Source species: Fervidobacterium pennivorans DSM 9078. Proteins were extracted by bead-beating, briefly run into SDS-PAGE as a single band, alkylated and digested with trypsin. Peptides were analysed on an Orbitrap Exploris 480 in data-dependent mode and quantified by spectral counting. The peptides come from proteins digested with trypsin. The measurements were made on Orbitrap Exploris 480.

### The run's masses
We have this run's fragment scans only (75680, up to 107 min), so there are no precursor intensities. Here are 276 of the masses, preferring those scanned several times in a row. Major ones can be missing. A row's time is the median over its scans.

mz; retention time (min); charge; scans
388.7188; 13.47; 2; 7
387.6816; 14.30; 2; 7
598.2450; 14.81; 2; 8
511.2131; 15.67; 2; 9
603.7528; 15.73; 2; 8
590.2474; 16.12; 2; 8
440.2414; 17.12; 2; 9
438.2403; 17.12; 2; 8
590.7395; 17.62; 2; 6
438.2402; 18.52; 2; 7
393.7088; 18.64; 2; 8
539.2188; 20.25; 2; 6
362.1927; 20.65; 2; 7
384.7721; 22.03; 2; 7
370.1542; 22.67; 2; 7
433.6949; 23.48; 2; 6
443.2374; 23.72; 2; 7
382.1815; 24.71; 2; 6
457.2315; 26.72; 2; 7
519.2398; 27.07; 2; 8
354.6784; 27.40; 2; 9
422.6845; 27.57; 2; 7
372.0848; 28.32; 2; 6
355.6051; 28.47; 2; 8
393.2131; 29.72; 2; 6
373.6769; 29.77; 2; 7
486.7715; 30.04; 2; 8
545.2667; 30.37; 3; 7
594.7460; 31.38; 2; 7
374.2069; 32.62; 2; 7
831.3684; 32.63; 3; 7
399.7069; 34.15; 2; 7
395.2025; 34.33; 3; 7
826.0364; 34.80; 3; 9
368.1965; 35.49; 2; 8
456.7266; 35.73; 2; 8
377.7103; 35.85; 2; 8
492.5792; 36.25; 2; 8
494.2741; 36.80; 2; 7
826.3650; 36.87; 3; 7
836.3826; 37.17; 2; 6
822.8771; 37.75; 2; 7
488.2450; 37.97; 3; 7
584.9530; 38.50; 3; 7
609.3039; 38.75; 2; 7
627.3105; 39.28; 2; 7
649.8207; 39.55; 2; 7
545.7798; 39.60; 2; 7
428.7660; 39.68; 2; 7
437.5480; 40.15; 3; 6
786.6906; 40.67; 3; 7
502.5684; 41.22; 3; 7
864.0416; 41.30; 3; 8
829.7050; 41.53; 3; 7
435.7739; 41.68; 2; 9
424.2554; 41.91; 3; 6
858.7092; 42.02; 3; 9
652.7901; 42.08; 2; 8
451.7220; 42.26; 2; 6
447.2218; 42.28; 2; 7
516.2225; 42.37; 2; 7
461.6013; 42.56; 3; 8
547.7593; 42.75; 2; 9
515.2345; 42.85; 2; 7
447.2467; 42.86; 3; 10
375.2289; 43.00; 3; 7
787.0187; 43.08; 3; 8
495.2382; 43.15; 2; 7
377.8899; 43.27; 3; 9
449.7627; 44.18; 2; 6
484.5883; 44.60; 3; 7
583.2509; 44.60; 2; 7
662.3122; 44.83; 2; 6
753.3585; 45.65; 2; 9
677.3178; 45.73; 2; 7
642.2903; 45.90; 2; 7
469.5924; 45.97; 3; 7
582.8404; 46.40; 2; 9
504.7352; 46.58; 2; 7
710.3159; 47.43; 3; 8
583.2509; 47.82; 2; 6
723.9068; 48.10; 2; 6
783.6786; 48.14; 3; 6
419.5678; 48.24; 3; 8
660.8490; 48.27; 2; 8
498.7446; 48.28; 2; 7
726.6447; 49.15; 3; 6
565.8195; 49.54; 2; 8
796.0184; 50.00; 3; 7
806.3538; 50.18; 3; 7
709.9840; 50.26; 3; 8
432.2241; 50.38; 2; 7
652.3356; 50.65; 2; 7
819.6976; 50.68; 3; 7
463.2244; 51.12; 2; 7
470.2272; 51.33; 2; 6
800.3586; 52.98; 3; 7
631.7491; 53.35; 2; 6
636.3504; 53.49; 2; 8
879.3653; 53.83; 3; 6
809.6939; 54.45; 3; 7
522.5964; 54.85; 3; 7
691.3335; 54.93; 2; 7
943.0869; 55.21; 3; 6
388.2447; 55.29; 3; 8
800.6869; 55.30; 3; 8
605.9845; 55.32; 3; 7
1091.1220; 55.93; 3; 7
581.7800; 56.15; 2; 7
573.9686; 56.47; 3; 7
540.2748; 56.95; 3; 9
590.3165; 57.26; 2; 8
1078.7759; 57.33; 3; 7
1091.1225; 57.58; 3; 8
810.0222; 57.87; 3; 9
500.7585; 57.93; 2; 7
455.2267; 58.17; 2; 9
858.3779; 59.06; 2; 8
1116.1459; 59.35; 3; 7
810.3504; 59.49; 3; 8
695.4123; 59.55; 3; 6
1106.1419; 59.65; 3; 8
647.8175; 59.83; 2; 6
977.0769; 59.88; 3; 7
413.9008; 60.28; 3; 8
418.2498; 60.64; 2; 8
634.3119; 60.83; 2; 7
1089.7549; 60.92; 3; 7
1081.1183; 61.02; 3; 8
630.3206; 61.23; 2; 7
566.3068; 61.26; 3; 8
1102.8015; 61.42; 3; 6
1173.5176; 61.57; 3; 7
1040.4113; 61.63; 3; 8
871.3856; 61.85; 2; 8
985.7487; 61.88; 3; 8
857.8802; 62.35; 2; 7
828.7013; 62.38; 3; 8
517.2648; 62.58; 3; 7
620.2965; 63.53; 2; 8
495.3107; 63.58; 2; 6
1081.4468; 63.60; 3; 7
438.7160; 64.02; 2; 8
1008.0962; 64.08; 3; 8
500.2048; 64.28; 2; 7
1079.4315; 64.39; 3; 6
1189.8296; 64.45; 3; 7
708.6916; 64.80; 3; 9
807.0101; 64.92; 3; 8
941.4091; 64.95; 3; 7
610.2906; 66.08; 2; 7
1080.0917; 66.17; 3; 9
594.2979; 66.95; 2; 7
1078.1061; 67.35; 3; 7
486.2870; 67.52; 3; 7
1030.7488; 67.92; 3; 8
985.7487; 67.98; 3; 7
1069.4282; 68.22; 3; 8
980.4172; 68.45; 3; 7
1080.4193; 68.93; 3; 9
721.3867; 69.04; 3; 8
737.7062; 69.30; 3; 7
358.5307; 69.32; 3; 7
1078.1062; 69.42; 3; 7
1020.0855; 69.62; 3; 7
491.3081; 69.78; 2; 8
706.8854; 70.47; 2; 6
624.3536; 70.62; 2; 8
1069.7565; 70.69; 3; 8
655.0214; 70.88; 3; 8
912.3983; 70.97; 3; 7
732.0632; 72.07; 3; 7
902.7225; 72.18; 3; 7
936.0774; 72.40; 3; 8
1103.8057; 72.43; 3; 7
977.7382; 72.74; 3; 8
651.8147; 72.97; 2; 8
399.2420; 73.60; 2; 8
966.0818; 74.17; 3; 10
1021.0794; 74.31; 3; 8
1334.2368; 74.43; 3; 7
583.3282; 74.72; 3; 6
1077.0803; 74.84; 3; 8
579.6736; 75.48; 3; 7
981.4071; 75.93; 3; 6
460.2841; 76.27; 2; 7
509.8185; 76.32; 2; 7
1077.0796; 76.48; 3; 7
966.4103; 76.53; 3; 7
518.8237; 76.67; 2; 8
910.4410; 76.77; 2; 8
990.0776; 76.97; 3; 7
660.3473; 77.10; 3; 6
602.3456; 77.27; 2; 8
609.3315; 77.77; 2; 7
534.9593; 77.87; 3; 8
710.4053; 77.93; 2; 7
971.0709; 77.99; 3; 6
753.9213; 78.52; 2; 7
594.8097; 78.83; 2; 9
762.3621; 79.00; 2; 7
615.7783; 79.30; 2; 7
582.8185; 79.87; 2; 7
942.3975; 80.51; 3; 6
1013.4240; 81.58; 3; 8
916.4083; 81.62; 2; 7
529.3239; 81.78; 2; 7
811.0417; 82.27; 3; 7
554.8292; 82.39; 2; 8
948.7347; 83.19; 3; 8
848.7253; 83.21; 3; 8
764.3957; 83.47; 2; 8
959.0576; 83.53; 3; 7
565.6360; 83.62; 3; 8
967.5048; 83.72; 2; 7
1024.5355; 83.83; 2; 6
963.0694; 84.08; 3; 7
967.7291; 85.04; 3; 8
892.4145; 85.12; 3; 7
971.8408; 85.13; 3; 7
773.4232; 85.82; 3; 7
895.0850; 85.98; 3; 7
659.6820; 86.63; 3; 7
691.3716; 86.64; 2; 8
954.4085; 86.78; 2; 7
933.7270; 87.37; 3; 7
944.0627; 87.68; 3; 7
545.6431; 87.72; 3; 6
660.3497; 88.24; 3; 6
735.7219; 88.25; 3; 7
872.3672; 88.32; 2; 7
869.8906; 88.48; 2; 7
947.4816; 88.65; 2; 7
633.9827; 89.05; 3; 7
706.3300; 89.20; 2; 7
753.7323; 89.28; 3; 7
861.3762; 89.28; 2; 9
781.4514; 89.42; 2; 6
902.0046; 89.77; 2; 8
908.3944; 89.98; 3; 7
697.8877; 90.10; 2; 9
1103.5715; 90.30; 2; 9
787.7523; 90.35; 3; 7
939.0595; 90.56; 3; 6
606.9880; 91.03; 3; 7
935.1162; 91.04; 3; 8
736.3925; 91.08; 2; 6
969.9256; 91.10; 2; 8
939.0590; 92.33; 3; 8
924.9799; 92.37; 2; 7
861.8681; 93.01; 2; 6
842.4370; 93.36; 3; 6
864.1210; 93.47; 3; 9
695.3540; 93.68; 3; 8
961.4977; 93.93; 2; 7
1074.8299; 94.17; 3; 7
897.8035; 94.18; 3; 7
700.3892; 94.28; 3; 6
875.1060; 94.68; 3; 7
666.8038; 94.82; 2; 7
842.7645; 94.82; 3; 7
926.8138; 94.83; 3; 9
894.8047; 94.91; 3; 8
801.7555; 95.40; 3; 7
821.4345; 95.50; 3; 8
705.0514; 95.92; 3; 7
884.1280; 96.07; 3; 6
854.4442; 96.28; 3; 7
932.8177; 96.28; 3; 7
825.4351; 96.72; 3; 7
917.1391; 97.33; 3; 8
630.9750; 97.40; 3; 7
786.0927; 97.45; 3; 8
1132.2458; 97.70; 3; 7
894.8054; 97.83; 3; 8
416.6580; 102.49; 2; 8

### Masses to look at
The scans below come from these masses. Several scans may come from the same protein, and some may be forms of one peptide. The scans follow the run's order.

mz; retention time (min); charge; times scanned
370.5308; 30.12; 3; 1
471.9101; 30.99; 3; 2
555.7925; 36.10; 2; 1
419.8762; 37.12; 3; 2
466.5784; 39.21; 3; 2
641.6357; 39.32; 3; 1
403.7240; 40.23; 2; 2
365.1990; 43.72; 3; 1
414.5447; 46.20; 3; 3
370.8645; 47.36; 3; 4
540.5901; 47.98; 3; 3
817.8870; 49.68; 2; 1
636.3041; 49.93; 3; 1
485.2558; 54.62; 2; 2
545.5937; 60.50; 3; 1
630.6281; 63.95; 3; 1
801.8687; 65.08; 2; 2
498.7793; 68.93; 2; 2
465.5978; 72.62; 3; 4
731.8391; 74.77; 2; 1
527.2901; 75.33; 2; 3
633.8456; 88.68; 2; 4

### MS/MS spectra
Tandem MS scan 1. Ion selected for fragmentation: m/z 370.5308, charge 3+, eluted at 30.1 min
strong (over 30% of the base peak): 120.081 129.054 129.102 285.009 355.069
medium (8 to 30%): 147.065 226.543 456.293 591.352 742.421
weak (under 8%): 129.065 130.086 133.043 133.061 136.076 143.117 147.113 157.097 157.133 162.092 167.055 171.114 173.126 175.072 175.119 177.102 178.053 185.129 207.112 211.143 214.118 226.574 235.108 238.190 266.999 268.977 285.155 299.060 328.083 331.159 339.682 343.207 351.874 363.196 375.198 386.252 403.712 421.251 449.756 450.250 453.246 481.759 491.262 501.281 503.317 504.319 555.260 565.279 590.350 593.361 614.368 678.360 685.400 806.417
Possible peptides:
#1 FGVGAIDKM(ox)R | fairly high
Source protein: Alcohol dehydrogenase, class IV (Ferpe_1767, H9UE77)
Fragment assignments: 120.081 imm(F), 175.119 y(1)+, 177.102 a(2)+, 214.118 internal-GVG, 285.155 internal-GVGA, 339.682 y(5)++, 375.198 y(6)++, 386.252 y(3)-CH4SO+, 403.712 y(7)++, 449.756 y(9)-CH4SO++, 450.250 y(3)+, 453.246 y(8)++, 481.759 y(9)++, 501.281 y(4)-CH4SO+, 565.279 y(4)+, 678.360 y(5)+, 685.400 y(6)-CH4SO+, 742.421 y(7)-CH4SO+, 806.417 y(7)+

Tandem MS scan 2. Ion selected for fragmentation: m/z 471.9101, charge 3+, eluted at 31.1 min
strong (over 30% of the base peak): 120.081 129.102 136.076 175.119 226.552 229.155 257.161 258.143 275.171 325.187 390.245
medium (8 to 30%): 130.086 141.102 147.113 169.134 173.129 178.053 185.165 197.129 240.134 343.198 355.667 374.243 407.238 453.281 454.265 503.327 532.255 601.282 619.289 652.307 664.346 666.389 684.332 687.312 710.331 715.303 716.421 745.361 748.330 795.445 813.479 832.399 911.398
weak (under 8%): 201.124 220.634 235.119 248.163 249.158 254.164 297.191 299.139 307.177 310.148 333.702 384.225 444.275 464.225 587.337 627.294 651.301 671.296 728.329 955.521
Possible peptides:
#1 M(ox)RDISEYLSKR | high
Source protein: Alcohol dehydrogenase, class IV (Ferpe_1767, H9UE77)
Fragment assignments: 136.076 imm(Y), 175.119 y(1)+, 310.148 b(5)++, 325.187 y(5)-NH3++, 333.702 y(5)++, 390.245 y(3)+, 503.327 y(4)+, 532.255 b(4)+, 601.282 b(5)-H2O+, 619.289 b(5)+, 666.389 y(5)+, 684.332 b(6)-CH4SO+, 748.330 b(6)+, 795.445 y(6)+, 911.398 b(7)+

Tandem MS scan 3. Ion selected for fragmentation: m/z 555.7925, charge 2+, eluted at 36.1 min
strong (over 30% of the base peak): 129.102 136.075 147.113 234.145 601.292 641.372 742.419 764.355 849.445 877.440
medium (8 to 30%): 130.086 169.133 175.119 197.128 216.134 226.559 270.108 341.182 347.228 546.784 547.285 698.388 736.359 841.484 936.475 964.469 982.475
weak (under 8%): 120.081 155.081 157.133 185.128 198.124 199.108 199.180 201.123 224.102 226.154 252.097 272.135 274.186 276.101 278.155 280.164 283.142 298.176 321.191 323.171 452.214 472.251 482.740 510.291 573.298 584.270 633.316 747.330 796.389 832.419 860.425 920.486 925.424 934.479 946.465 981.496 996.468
Possible peptides:
#1 RDISEYLSK | high
Source protein: Alcohol dehydrogenase, class IV (Ferpe_1767, H9UE77)
Fragment assignments: 129.102 y(1)-H2O+, 130.086 y(1)-NH3+, 136.075 imm(Y), 147.113 y(1)+, 201.123 internal-IS, 216.134 y(2)-H2O+, 234.145 y(2)+, 272.135 b(2)+, 347.228 y(3)+, 472.251 b(4)+, 482.740 b(8)++, 510.291 y(4)+, 546.784 p-H2O++, 547.285 p-H2O++ iso1, 573.298 a(5)+, 584.270 b(5)-NH3+, 601.292 b(5)+, 736.359 a(6)+, 747.330 b(6)-NH3+, 764.355 b(6)+, 849.445 a(7)+, 877.440 b(7)+, 936.475 a(8)+, 946.465 b(8)-H2O+, 964.469 b(8)+

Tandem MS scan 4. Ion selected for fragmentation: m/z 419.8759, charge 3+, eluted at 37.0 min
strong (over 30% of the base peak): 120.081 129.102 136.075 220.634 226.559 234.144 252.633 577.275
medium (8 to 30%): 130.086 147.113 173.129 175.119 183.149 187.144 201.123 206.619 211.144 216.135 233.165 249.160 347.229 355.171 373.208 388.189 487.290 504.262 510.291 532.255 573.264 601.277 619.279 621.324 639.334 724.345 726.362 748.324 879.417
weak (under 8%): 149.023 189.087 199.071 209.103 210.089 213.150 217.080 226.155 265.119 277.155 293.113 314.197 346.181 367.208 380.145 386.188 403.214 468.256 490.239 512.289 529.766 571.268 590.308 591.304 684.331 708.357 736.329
Against scan 2, this peptide measures about 156.10 Da lighter. Recurring here: scan 2's b(4)+ and b(6)+. Shifted by that mass: scan 2's y(3)+ to 234.144 (y(2)+ here), y(4)+ to 347.229 (y(3)+ here), y(5)+ to 510.291 (y(4)+ here), y(6)+ to 639.334 (y(5)+ here).
Possible peptides:
#1 M(ox)RDISEYLSK | high
Source protein: Alcohol dehydrogenase, class IV (Ferpe_1767, H9UE77)
Fragment assignments: 129.102 y(1)-H2O+, 130.086 y(1)-NH3+, 136.075 imm(Y), 147.113 y(1)+, 173.129 internal-IS-CO, 189.087 internal-SE-CO, 199.071 internal-SE-H2O, 201.123 internal-IS, 210.089 b(3)++, 216.135 y(2)-H2O+, 217.080 internal-SE, 234.144 y(2)+, 249.160 internal-YL-CO, 265.119 internal-EY-CO, 277.155 internal-YL, 293.113 internal-EY, 347.229 y(3)+, 355.171 y(6)-NH3++, 380.145 internal-SEY, 468.256 b(4)-CH4SO+, 504.262 a(4)+, 510.291 y(4)+, 532.255 b(4)+, 601.277 b(5)-H2O+, 621.324 y(5)-H2O+, 639.334 y(5)+, 684.331 b(6)-CH4SO+, 708.357 y(6)-H2O+, 726.362 y(6)+, 748.324 b(6)+

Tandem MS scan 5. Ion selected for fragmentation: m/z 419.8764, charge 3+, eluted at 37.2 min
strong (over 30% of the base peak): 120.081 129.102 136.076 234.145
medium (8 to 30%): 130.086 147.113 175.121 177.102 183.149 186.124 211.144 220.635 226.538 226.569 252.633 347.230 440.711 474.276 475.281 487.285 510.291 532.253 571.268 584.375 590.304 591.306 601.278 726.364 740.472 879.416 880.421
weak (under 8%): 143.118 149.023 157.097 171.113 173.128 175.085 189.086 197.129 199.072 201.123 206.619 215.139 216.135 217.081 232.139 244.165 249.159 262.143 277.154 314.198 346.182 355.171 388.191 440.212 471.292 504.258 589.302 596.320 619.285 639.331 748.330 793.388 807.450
The same precursor as scan 4 and at about the same time. Recurring here: that scan's b(4)+, b(6)+, y(1)+, y(2)+, y(3)+, y(4)+, y(5)+ and y(6)+.
Possible peptides:
#1 M(ox)RDISEYLSK | high
Source protein: Alcohol dehydrogenase, class IV (Ferpe_1767, H9UE77)
Fragment assignments: 129.102 y(1)-H2O+, 130.086 y(1)-NH3+, 136.076 imm(Y), 147.113 y(1)+, 216.135 y(2)-H2O+, 234.145 y(2)+, 347.230 y(3)+, 355.171 y(6)-NH3++, 504.258 a(4)+, 510.291 y(4)+, 532.253 b(4)+, 601.278 b(5)-H2O+, 619.285 b(5)+, 639.331 y(5)+, 726.364 y(6)+, 748.330 b(6)+

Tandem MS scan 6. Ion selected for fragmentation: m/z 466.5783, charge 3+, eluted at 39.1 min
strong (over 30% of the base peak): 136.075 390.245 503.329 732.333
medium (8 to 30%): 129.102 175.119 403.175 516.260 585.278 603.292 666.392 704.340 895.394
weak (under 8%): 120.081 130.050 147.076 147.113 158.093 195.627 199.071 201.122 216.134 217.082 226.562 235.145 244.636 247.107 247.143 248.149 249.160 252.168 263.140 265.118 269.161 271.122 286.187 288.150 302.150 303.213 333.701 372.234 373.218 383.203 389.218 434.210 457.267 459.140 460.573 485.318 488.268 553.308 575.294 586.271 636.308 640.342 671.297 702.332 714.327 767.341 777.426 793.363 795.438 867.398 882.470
Against scan 2, this peptide measures about 16.00 Da lighter. The peaks in common include that scan's y(1)+, y(3)+, y(4)+, y(5)+, y(5)++ and y(6)+. Shifted by that mass, divided by the ion's charge: that scan's b(4)+ to 516.260, b(5)+ to 603.292, b(5)++ to 302.150, b(6)+ to 732.333, b(7)+ to 895.394.
Possible peptides:
#1 MRDISEYLSKR | high
Source protein: Alcohol dehydrogenase, class IV (Ferpe_1767, H9UE77)
Fragment assignments: 136.075 imm(Y), 158.093 y(1)-NH3+, 175.119 y(1)+, 195.627 y(3)++, 199.071 internal-SE-H2O, 201.122 internal-IS, 216.134 internal-SK, 217.082 internal-SE, 252.168 y(4)++, 271.122 b(2)-NH3+, 286.187 y(2)-NH3+, 288.150 b(2)+, 302.150 b(5)++, 303.213 y(2)+, 333.701 y(5)++, 372.234 y(3)-H2O+, 373.218 y(3)-NH3+, 389.218 y(6)-H2O++, 390.245 y(3)+, 403.175 b(3)+, 460.573 p-H2O+++, 485.318 y(4)-H2O+, 488.268 a(4)+, 503.329 y(4)+, 516.260 b(4)+, 575.294 a(5)+, 585.278 b(5)-H2O+, 586.271 b(5)-NH3+, 603.292 b(5)+, 666.392 y(5)+, 704.340 a(6)+, 714.327 b(6)-H2O+, 732.333 b(6)+, 777.426 y(6)-H2O+, 795.438 y(6)+, 867.398 a(7)+, 882.470 y(7)+, 895.394 b(7)+

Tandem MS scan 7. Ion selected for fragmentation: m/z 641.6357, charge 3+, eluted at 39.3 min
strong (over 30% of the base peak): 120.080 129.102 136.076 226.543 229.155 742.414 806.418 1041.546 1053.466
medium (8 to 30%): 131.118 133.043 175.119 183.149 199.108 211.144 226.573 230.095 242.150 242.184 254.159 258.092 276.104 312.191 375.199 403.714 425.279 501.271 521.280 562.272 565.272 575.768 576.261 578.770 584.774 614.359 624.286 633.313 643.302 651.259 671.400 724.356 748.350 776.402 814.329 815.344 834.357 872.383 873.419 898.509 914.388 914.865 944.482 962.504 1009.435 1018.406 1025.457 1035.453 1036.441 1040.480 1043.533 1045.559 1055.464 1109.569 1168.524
Relative to scan 1, the neutral mass is about 813.31 Da heavier. The peaks in common include that scan's y(1)+, y(4)+, y(6)++, y(7)+ and y(7)++.
Possible peptides:
#1 C(cam)KTTC(cam)YFGVGAIDKM(ox)R | high
Source protein: Alcohol dehydrogenase, class IV (Ferpe_1767, H9UE77)
Fragment assignments: 120.080 imm(F), 133.043 a(1)+, 136.076 imm(Y), 175.119 y(1)+, 242.150 internal-GAI, 375.199 y(6)++, 403.714 y(7)++, 565.272 y(4)+, 614.359 y(5)-CH4SO+, 651.259 b(5)+, 742.414 y(7)-CH4SO+, 806.418 y(7)+, 814.329 b(6)+, 873.419 y(15)-NH3++, 898.509 y(9)-CH4SO+, 944.482 y(9)-H2O+, 962.504 y(9)+, 1018.406 b(8)+, 1109.569 y(10)+

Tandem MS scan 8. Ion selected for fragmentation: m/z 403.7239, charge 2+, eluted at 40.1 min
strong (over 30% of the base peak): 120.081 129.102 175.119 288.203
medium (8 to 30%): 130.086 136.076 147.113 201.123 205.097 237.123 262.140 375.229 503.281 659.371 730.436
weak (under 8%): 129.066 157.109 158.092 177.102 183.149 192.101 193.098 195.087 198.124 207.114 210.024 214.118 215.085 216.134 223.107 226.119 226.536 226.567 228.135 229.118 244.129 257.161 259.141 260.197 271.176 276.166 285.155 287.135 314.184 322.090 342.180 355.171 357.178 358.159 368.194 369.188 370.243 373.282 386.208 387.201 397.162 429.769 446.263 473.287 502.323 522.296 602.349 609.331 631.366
Relative to scan 1, this peptide measures about 303.14 Da lighter. Shifted by that mass: that scan's y(3)+ to 147.113 (y(1)+ here), y(4)+ to 262.140 (y(2)+ here), y(5)+ to 375.229 (y(3)+ here), y(7)+ to 503.281 (y(5)+ here).
Possible peptides:
#1 FGVGAIDK | high
Source protein: Alcohol dehydrogenase, class IV (Ferpe_1767, H9UE77)
Fragment assignments: 120.081 imm(F), 129.066 internal-GA, 129.102 y(1)-H2O+, 130.086 y(1)-NH3+, 147.113 y(1)+, 177.102 a(2)+, 201.123 internal-ID-CO, 205.097 b(2)+, 214.118 internal-GVG, 228.135 internal-VGA, 229.118 internal-ID, 244.129 y(2)-H2O+, 262.140 y(2)+, 276.166 a(3)+, 285.155 internal-GVGA, 357.178 internal-GAID, 375.229 y(3)+, 446.263 y(4)+, 503.281 y(5)+, 602.349 y(6)+, 659.371 y(7)+

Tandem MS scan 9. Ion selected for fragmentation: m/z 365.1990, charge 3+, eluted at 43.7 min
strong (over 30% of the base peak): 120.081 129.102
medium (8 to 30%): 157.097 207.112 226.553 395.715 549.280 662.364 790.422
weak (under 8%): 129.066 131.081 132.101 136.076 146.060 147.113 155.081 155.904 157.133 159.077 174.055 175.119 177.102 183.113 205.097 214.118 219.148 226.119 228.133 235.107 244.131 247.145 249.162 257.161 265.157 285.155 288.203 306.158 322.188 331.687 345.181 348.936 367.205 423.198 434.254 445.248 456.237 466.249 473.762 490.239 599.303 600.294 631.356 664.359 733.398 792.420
Relative to scan 1, the neutral mass is about 16.00 Da lighter. Shared peaks include scan 1's y(1)+. Shifted by that mass, divided by the ion's charge: scan 1's y(3)+ to 434.254, y(4)+ to 549.280, y(5)+ to 662.364, y(5)++ to 331.687, y(6)++ to 367.205.
Possible peptides:
#1 FGVGAIDKMR | high
Source protein: Alcohol dehydrogenase, class IV (Ferpe_1767, H9UE77)
Fragment assignments: 120.081 imm(F), 129.066 internal-GA, 129.102 internal-GV-CO, 157.097 internal-GV, 175.119 y(1)+, 177.102 a(2)+, 205.097 b(2)+, 214.118 internal-GVG, 228.133 internal-VGA, 244.131 internal-DK, 285.155 internal-GVGA, 306.158 y(2)+, 331.687 y(5)++, 367.205 y(6)++, 395.715 y(7)++, 434.254 y(3)+, 445.248 y(8)++, 473.762 y(9)++, 549.280 y(4)+, 662.364 y(5)+, 733.398 y(6)+, 790.422 y(7)+

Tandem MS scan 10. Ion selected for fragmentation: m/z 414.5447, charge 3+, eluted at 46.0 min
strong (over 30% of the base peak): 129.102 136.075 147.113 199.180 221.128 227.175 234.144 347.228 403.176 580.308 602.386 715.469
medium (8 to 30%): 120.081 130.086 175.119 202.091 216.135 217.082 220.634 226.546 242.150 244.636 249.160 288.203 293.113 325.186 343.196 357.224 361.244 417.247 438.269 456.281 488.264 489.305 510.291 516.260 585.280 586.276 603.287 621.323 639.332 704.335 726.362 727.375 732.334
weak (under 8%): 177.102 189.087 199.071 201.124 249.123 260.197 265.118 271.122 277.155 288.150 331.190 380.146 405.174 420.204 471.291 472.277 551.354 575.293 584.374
Compared with scan 4, the neutral mass is about 15.99 Da lighter. The peaks in common include that scan's y(1)+, y(2)+, y(3)+, y(4)+, y(5)+ and y(6)+. Shifted by that mass, divided by the ion's charge: that scan's b(3)++ to 202.091, b(4)+ to 516.260, b(6)+ to 732.334.
Possible peptides:
#1 MRDISEYLSK | high
Source protein: Alcohol dehydrogenase, class IV (Ferpe_1767, H9UE77)
Fragment assignments: 129.102 y(1)-H2O+, 130.086 y(1)-NH3+, 136.075 imm(Y), 147.113 y(1)+, 202.091 b(3)++, 216.135 y(2)-H2O+, 234.144 y(2)+, 271.122 b(2)-NH3+, 288.150 b(2)+, 347.228 y(3)+, 380.146 internal-SEY, 403.176 b(3)+, 488.264 a(4)+, 510.291 y(4)+, 516.260 b(4)+, 575.293 a(5)+, 585.280 b(5)-H2O+, 603.287 b(5)+, 621.323 y(5)-H2O+, 639.332 y(5)+, 704.335 a(6)+, 726.362 y(6)+, 732.334 b(6)+

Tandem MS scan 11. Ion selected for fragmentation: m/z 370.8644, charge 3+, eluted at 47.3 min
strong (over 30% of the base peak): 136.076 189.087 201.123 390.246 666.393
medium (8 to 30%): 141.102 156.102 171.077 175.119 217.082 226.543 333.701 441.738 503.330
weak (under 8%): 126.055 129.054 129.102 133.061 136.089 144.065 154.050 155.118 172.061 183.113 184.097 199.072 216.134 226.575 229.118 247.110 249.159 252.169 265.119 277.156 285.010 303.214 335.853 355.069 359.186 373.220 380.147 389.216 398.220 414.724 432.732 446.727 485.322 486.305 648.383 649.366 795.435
Relative to scan 6, this peptide measures about 287.14 Da lighter. Recurring here: that scan's y(1)+, y(2)+, y(3)+, y(4)+, y(4)++, y(5)+, y(5)++ and y(6)+. Shifted by that mass: that scan's b(4)+ to 229.118 (b(2)+ here).
Possible peptides:
#1 DISEYLSKR | high
Source protein: Alcohol dehydrogenase, class IV (Ferpe_1767, H9UE77)
Fragment assignments: 136.076 imm(Y), 175.119 y(1)+, 189.087 internal-SE-CO, 199.072 internal-SE-H2O, 201.123 a(2)+, 216.134 internal-SK, 217.082 internal-SE, 229.118 b(2)+, 249.159 internal-YL-CO, 252.169 y(4)++, 277.156 internal-YL, 303.214 y(2)+, 333.701 y(5)++, 373.220 y(3)-NH3+, 380.147 internal-SEY, 389.216 y(6)-H2O++, 390.246 y(3)+, 398.220 y(6)++, 432.732 y(7)-H2O++, 441.738 y(7)++, 485.322 y(4)-H2O+, 486.305 y(4)-NH3+, 503.330 y(4)+, 648.383 y(5)-H2O+, 649.366 y(5)-NH3+, 666.393 y(5)+, 795.435 y(6)+

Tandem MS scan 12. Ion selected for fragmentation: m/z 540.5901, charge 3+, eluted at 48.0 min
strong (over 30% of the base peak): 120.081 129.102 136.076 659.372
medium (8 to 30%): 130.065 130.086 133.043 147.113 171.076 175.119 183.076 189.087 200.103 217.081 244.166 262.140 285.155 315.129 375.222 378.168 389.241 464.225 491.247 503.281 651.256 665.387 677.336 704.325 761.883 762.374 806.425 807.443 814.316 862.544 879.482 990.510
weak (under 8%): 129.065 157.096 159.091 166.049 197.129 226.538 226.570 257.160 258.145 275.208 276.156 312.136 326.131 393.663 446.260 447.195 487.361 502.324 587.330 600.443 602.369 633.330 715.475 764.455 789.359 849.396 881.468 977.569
Against scan 8, the neutral mass is about 813.32 Da heavier. Recurring here: that scan's y(1)+, y(2)+, y(3)+, y(4)+, y(5)+ and y(7)+.
Possible peptides:
#1 C(cam)KTTC(cam)YFGVGAIDK | high
Source protein: Alcohol dehydrogenase, class IV (Ferpe_1767, H9UE77)
Fragment assignments: 120.081 imm(F), 129.065 internal-GA, 129.102 y(1)-H2O+, 130.086 y(1)-NH3+, 133.043 a(1)+, 136.076 imm(Y), 147.113 y(1)+, 157.096 internal-GV, 262.140 y(2)+, 285.155 internal-GVGA, 326.131 b(5)++, 375.222 y(3)+, 446.260 y(4)+, 503.281 y(5)+, 651.256 b(5)+, 659.372 y(7)+, 814.316 b(6)+

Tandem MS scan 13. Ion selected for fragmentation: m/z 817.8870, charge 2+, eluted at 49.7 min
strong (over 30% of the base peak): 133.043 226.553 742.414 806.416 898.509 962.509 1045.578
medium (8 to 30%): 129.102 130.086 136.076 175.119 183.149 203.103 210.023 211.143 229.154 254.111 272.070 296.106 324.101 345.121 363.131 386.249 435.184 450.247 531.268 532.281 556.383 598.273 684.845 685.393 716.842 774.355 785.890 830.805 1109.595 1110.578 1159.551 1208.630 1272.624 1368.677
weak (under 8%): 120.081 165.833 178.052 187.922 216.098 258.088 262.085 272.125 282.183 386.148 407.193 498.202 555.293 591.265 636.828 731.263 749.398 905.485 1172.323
Compared with scan 7, this peptide measures about 288.13 Da lighter. The peaks in common include scan 7's y(1)+, y(7)+ and y(9)+. Shifted by that mass: that scan's b(5)+ to 363.131 (b(3)+ here).
Possible peptides:
#1 TTC(cam)YFGVGAIDKM(ox)R | high
Source protein: Alcohol dehydrogenase, class IV (Ferpe_1767, H9UE77)
Fragment assignments: 120.081 imm(F), 133.043 imm(C(cam)), 136.076 imm(Y), 175.119 y(1)+, 203.103 b(2)+, 345.121 b(3)-H2O+, 363.131 b(3)+, 386.249 y(3)-CH4SO+, 450.247 y(3)+, 555.293 y(10)++, 636.828 y(11)++, 684.845 y(12)-CH4SO++, 716.842 y(12)++, 749.398 y(6)+, 785.890 p-CH4SO++, 806.416 y(7)+, 898.509 y(9)-CH4SO+, 905.485 y(8)+, 962.509 y(9)+, 1045.578 y(10)-CH4SO+, 1109.595 y(10)+, 1272.624 y(11)+, 1368.677 y(12)-CH4SO+

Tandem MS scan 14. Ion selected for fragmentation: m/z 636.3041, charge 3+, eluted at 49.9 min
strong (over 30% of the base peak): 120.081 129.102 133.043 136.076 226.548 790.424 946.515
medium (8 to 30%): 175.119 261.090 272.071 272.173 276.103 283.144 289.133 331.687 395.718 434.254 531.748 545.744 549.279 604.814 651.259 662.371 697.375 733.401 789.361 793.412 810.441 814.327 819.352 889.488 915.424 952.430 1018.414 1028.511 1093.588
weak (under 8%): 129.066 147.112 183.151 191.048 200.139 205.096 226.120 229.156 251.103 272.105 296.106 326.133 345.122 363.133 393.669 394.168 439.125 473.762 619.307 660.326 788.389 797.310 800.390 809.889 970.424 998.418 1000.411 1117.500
Relative to scan 7, this peptide measures about 15.99 Da lighter. Recurring here: scan 7's b(5)+, b(6)+, b(8)+ and y(1)+. Moved by the same mass, divided by the ion's charge: that scan's y(4)+ to 549.279, y(7)+ to 790.424, y(7)++ to 395.718, y(9)+ to 946.515, y(10)+ to 1093.588.
Possible peptides:
#1 C(cam)KTTC(cam)YFGVGAIDKMR | high
Source protein: Alcohol dehydrogenase, class IV (Ferpe_1767, H9UE77)
Fragment assignments: 120.081 imm(F), 129.066 internal-GA, 133.043 a(1)+, 136.076 imm(Y), 175.119 y(1)+, 205.096 internal-FG, 272.105 b(2)-NH3+, 289.133 b(2)+, 326.133 b(5)++, 331.687 y(5)++, 345.122 internal-TTC(cam)-H2O, 363.133 internal-TTC(cam), 395.718 y(7)++, 434.254 y(3)+, 473.762 y(9)++, 549.279 y(4)+, 651.259 b(5)+, 662.371 y(5)+, 733.401 y(6)+, 790.424 y(7)+, 809.889 y(14)++, 814.327 b(6)+, 889.488 y(8)+, 946.515 y(9)+, 1000.411 b(8)-H2O+, 1018.414 b(8)+, 1093.588 y(10)+

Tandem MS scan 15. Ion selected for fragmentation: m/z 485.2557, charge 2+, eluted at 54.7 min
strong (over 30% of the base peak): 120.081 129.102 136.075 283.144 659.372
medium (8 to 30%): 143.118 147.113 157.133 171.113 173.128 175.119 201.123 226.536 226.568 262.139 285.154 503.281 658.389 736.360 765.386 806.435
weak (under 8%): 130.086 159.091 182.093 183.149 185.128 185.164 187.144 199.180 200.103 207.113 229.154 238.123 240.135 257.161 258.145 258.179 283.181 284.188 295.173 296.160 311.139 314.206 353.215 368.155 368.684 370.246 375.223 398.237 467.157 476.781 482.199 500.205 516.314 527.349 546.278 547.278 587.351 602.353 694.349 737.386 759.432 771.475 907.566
Compared with scan 8, this peptide measures about 163.06 Da heavier. Shared peaks include that scan's y(1)+, y(2)+, y(3)+, y(5)+, y(6)+ and y(7)+. Shifted by that mass: scan 8's b(2)+ to 368.155 (b(3)+ here).
Possible peptides:
#1 YFGVGAIDK | high
Source protein: Alcohol dehydrogenase, class IV (Ferpe_1767, H9UE77)
Fragment assignments: 120.081 imm(F), 129.102 y(1)-H2O+, 130.086 y(1)-NH3+, 136.075 imm(Y), 147.113 y(1)+, 157.133 internal-AI-CO, 185.128 internal-AI, 262.139 y(2)+, 283.144 a(2)+, 285.154 internal-GVGA, 311.139 b(2)+, 368.155 b(3)+, 375.223 y(3)+, 503.281 y(5)+, 602.353 y(6)+, 659.372 y(7)+, 806.435 y(8)+

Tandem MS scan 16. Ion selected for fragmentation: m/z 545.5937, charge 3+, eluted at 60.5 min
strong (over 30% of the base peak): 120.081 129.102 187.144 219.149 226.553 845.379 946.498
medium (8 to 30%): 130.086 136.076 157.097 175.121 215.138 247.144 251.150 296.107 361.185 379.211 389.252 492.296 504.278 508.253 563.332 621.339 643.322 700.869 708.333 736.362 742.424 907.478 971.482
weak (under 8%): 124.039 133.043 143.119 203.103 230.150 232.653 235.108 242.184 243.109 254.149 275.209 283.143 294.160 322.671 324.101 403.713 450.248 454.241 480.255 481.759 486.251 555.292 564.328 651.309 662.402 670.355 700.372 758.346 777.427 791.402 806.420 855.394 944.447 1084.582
Same neutral mass as scan 13, at another charge, but 11 min later. The peaks in common include that scan's b(2)+, y(1)+, y(3)+, y(7)+ and y(10)++.
Possible peptides:
#1 TTC(cam)YFGVGAIDKM(ox)R | high
Source protein: Alcohol dehydrogenase, class IV (Ferpe_1767, H9UE77)
Fragment assignments: 120.081 imm(F), 133.043 imm(C(cam)), 136.076 imm(Y), 175.121 y(1)+, 203.103 b(2)+, 283.143 y(4)++, 361.185 internal-FGVG, 403.713 y(7)++, 450.248 y(3)+, 481.759 y(9)++, 555.292 y(10)++, 708.333 y(12)-NH3++, 742.424 y(7)-CH4SO+, 806.420 y(7)+
Likely interfering peptide: IHQLAVDFGM(ox)DTLR/3 at m/z 544.61, with 251.150 b(2)+, 379.211 b(3)+, 389.252 y(3)+, 492.296 b(4)+, 504.278 y(4)+, 563.332 b(5)+, 651.309 y(5)+, 662.402 b(6)+, 777.427 b(7)+

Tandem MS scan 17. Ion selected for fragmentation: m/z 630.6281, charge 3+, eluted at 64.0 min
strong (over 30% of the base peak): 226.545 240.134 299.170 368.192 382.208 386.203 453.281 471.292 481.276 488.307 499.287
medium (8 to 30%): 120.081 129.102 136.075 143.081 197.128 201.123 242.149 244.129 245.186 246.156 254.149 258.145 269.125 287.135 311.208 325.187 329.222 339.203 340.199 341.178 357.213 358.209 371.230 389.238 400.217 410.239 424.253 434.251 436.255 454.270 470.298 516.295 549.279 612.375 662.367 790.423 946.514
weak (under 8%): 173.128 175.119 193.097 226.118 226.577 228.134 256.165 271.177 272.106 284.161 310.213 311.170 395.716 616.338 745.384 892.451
Possible peptides:
#1 C(pyrocam)KTTC(cam)YFGVGAIDKMR | low
Source protein: Alcohol dehydrogenase, class IV (Ferpe_1767, H9UE77), if the peptide is right
Fragment assignments: 120.081 imm(F), 136.075 imm(Y), 175.119 y(1)+, 272.106 b(2)+, 395.716 y(7)++, 434.251 y(3)+, 549.279 y(4)+, 662.367 y(5)+, 790.423 y(7)+, 946.514 y(9)+

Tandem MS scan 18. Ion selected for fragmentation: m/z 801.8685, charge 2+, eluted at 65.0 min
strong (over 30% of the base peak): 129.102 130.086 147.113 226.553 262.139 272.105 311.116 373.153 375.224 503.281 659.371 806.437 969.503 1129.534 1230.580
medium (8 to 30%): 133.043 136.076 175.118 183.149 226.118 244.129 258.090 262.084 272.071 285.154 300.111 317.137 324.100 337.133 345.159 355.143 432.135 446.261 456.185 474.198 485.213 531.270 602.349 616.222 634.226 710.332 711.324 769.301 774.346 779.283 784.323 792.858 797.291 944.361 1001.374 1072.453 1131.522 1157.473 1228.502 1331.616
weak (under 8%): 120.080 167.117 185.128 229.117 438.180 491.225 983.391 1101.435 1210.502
Relative to scan 12, this peptide measures about 17.03 Da lighter. Shared peaks include that scan's y(1)+, y(2)+, y(3)+, y(4)+, y(5)+ and y(7)+. Shifted by that mass: that scan's b(5)+ to 634.226, b(6)+ to 797.291.
Possible peptides:
#1 C(pyrocam)KTTC(cam)YFGVGAIDK | medium
Source protein: Alcohol dehydrogenase, class IV (Ferpe_1767, H9UE77), if the peptide is right
Fragment assignments: 120.080 imm(F), 129.102 y(1)-H2O+, 130.086 y(1)-NH3+, 133.043 imm(C(cam)), 136.076 imm(Y), 147.113 y(1)+, 185.128 internal-AI, 229.117 internal-ID, 244.129 y(2)-H2O+, 262.084 internal-TC(cam), 262.139 y(2)+, 272.105 b(2)+, 285.154 internal-GVGA, 324.100 internal-C(cam)Y, 345.159 a(3)+, 355.143 b(3)-H2O+, 373.153 b(3)+, 375.224 y(3)+, 446.261 y(4)+, 456.185 b(4)-H2O+, 474.198 b(4)+, 491.225 internal-KTTC(cam), 503.281 y(5)+, 602.349 y(6)+, 616.222 b(5)-H2O+, 634.226 b(5)+, 659.371 y(7)+, 769.301 a(6)+, 779.283 b(6)-H2O+, 792.858 p-H2O++, 797.291 b(6)+, 806.437 y(8)+, 944.361 b(7)+, 969.503 y(9)+, 1001.374 b(8)+, 1129.534 y(10)+, 1157.473 b(10)+, 1210.502 b(11)-H2O+, 1228.502 b(11)+, 1230.580 y(11)+, 1331.616 y(12)+

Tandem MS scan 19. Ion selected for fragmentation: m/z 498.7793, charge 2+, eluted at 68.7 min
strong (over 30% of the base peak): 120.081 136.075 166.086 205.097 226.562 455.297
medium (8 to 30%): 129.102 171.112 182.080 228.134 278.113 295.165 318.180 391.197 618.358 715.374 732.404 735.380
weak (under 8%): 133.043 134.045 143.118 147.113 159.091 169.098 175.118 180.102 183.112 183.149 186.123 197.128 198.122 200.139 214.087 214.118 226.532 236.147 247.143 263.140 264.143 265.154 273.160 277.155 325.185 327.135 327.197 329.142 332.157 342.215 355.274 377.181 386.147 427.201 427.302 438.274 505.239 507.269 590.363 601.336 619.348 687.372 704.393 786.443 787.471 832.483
Possible peptides:
#1 KVNIYNVF | high
Source protein: Alcohol dehydrogenase, class IV (Ferpe_1767, H9UE77)
Fragment assignments: 120.081 imm(F), 136.075 imm(Y), 166.086 y(1)+, 186.123 internal-VN-CO, 200.139 internal-NI-CO, 214.118 internal-VN, 228.134 internal-NI, 247.143 y(2)-H2O+, 265.154 y(2)+, 277.155 internal-IY, 278.113 internal-YN, 325.185 b(3)-NH3+, 342.215 b(3)+, 377.181 internal-YNV, 391.197 internal-NIY, 427.302 a(4)+, 438.274 b(4)-NH3+, 455.297 b(4)+, 505.239 internal-NIYN, 590.363 a(5)+, 601.336 b(5)-NH3+, 618.358 b(5)+, 715.374 b(6)-NH3+, 732.404 b(6)+

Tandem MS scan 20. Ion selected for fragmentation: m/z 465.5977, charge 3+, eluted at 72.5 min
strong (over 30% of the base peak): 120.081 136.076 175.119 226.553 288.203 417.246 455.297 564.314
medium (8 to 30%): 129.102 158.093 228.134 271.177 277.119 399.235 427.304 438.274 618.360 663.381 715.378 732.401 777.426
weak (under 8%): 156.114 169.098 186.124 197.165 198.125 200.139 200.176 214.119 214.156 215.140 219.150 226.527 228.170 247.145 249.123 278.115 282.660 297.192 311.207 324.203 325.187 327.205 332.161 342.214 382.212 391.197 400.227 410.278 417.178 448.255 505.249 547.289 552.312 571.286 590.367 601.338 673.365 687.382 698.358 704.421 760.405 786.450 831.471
Compared with scan 19, this peptide measures about 398.23 Da heavier. Shared peaks include scan 19's b(3)+, b(4)+, b(5)+ and b(6)+. Shifted by that mass: scan 19's y(1)+ to 564.314 (y(4)+ here), y(2)+ to 663.381 (y(5)+ here).
Possible peptides:
#1 KVNIYNVFELR | high
Source protein: Alcohol dehydrogenase, class IV (Ferpe_1767, H9UE77)
Fragment assignments: 120.081 imm(F), 136.076 imm(Y), 158.093 y(1)-NH3+, 175.119 y(1)+, 186.124 internal-VN-CO, 200.139 internal-NI-CO, 200.176 a(2)+, 214.119 internal-VN, 219.150 b(4)-H2O++, 228.134 internal-NI, 228.170 b(2)+, 247.145 internal-VF, 249.123 internal-FE-CO, 271.177 y(2)-NH3+, 277.119 internal-FE, 278.115 internal-YN, 282.660 y(4)++, 288.203 y(2)+, 324.203 b(3)-H2O+, 325.187 b(3)-NH3+, 327.205 internal-VNI, 342.214 b(3)+, 391.197 internal-NIY, 399.235 y(3)-H2O+, 417.246 y(3)+, 427.304 a(4)+, 438.274 b(4)-NH3+, 455.297 b(4)+, 547.289 y(4)-NH3+, 564.314 y(4)+, 590.367 a(5)+, 601.338 b(5)-NH3+, 618.360 b(5)+, 663.381 y(5)+, 715.378 b(6)-NH3+, 732.401 b(6)+, 760.405 y(6)-NH3+, 777.426 y(6)+, 831.471 b(7)+

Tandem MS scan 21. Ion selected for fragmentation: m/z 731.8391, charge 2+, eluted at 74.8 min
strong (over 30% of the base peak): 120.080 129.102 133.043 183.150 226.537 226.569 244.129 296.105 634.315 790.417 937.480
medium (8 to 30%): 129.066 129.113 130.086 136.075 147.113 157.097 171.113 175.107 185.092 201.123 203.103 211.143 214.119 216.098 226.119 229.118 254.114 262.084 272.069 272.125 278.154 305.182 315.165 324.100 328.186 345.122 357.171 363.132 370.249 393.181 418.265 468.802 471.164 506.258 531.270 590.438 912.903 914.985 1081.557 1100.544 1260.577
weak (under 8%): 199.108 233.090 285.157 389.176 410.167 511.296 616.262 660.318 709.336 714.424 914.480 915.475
Compared with scan 16, the neutral mass is about 172.10 Da lighter. Recurring here: that scan's b(2)+. Moved by the same mass: scan 16's y(3)+ to 278.154 (y(2)+ here), y(7)+ to 634.315 (y(6)+ here).
Possible peptides:
#1 TTC(cam)YFGVGAIDKM | high
Source protein: Alcohol dehydrogenase, class IV (Ferpe_1767, H9UE77)
Fragment assignments: 120.080 imm(F), 133.043 imm(C(cam)), 136.075 imm(Y), 175.107 a(2)+, 185.092 b(2)-H2O+, 203.103 b(2)+, 214.119 internal-GVG, 278.154 y(2)+, 285.157 internal-GVGA, 345.122 b(3)-H2O+, 363.132 b(3)+, 393.181 y(3)+, 506.258 y(4)+, 634.315 y(6)+, 790.417 y(8)+, 937.480 y(9)+, 1100.544 y(10)+, 1260.577 y(11)+

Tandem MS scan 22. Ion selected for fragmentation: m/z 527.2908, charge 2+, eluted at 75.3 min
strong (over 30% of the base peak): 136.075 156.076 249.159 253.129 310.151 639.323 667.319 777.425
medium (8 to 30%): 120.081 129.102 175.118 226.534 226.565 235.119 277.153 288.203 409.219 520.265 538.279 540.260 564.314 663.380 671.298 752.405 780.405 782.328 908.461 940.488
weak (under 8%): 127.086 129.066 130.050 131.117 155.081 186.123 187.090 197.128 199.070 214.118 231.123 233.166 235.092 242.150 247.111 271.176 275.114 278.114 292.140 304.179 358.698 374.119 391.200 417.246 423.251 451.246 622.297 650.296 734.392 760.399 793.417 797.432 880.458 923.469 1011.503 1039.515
Compared with scan 20, the neutral mass is about 341.20 Da lighter. Recurring here: that scan's y(1)+, y(2)+, y(3)+, y(4)+, y(5)+ and y(6)+. Moved by the same mass: scan 20's b(5)+ to 277.153 (b(2)+ here), b(6)+ to 391.200 (b(3)+ here).
Possible peptides:
#1 IYNVFELR | high
Source protein: Alcohol dehydrogenase, class IV (Ferpe_1767, H9UE77)
Fragment assignments: 120.081 imm(F), 136.075 imm(Y), 175.118 y(1)+, 249.159 a(2)+, 271.176 y(2)-NH3+, 277.153 b(2)+, 288.203 y(2)+, 391.200 b(3)+, 417.246 y(3)+, 564.314 y(4)+, 663.380 y(5)+, 760.399 y(6)-NH3+, 777.425 y(6)+, 923.469 y(7)-NH3+, 940.488 y(7)+

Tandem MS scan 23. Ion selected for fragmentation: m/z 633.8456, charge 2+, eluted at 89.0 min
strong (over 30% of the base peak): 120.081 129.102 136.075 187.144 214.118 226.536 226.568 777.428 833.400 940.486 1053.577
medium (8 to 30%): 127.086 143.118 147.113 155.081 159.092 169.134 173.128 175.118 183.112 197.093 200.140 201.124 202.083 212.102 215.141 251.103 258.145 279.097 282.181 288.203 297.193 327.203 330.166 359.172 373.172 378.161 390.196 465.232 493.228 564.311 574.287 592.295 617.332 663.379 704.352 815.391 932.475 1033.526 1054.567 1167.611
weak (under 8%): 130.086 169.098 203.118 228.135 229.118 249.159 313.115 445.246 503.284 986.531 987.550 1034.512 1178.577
Relative to scan 20, the neutral mass is about 128.09 Da lighter. Shared peaks include scan 20's y(1)+, y(2)+, y(4)+, y(5)+ and y(6)+. Moved by the same mass: scan 20's b(3)+ to 214.118 (b(2)+ here), b(4)+ to 327.203 (b(3)+ here).
Possible peptides:
#1 VNIYNVFELR | high
Source protein: Alcohol dehydrogenase, class IV (Ferpe_1767, H9UE77)
Fragment assignments: 120.081 imm(F), 136.075 imm(Y), 175.118 y(1)+, 197.093 b(2)-NH3+, 214.118 b(2)+, 288.203 y(2)+, 327.203 b(3)+, 564.311 y(4)+, 663.379 y(5)+, 777.428 y(6)+, 940.486 y(7)+, 1053.577 y(8)+, 1167.611 y(9)+
Likely interfering peptide: TLDYVFQTVESNINEK/3 at m/z 633.98, with 147.113 y(1)+, 330.166 b(3)+, 390.196 y(3)+, 493.228 b(4)+, 503.284 y(4)+, 592.295 b(5)+, 704.352 y(6)+, 833.400 y(7)+

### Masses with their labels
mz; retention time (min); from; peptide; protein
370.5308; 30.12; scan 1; FGVGAIDKM(ox)R; Alcohol dehydrogenase, class IV (H9UE77)
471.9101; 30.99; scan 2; M(ox)RDISEYLSKR; Alcohol dehydrogenase, class IV (H9UE77)
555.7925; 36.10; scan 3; RDISEYLSK; Alcohol dehydrogenase, class IV (H9UE77)
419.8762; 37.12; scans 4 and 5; M(ox)RDISEYLSK; Alcohol dehydrogenase, class IV (H9UE77)
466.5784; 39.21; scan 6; MRDISEYLSKR; Alcohol dehydrogenase, class IV (H9UE77)
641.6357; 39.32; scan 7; C(cam)KTTC(cam)YFGVGAIDKM(ox)R; Alcohol dehydrogenase, class IV (H9UE77)
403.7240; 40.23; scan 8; FGVGAIDK; Alcohol dehydrogenase, class IV (H9UE77)
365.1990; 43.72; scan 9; FGVGAIDKMR; Alcohol dehydrogenase, class IV (H9UE77)
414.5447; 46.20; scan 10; MRDISEYLSK; Alcohol dehydrogenase, class IV (H9UE77)
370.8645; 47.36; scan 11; DISEYLSKR; Alcohol dehydrogenase, class IV (H9UE77)
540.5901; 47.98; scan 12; C(cam)KTTC(cam)YFGVGAIDK; Alcohol dehydrogenase, class IV (H9UE77)
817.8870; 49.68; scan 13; TTC(cam)YFGVGAIDKM(ox)R; Alcohol dehydrogenase, class IV (H9UE77)
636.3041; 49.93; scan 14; C(cam)KTTC(cam)YFGVGAIDKMR; Alcohol dehydrogenase, class IV (H9UE77)
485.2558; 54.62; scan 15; YFGVGAIDK; Alcohol dehydrogenase, class IV (H9UE77)
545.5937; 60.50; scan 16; TTC(cam)YFGVGAIDKM(ox)R; Alcohol dehydrogenase, class IV (H9UE77)
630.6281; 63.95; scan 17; C(pyrocam)KTTC(cam)YFGVGAIDKMR (only a guess); Alcohol dehydrogenase, class IV (H9UE77), if the peptide is right
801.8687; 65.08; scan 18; C(pyrocam)KTTC(cam)YFGVGAIDK (uncertain); Alcohol dehydrogenase, class IV (H9UE77), if the peptide is right
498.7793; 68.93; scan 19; KVNIYNVF; Alcohol dehydrogenase, class IV (H9UE77)
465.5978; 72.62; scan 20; KVNIYNVFELR; Alcohol dehydrogenase, class IV (H9UE77)
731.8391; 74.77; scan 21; TTC(cam)YFGVGAIDKM; Alcohol dehydrogenase, class IV (H9UE77)
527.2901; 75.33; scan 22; IYNVFELR; Alcohol dehydrogenase, class IV (H9UE77)
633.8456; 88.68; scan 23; VNIYNVFELR; Alcohol dehydrogenase, class IV (H9UE77)

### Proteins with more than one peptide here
- Scans 1, 2, 3, 4, 5, 6, 7, 8, 9, 10, 11, 12, 13, 14, 15, 16, 19, 20, 21, 22 and 23: 15 peptides of Alcohol dehydrogenase, class IV (Ferpe_1767, H9UE77). These scans cover residues 5-40 of its 402 residues. Scans 17 and 18 may belong here too.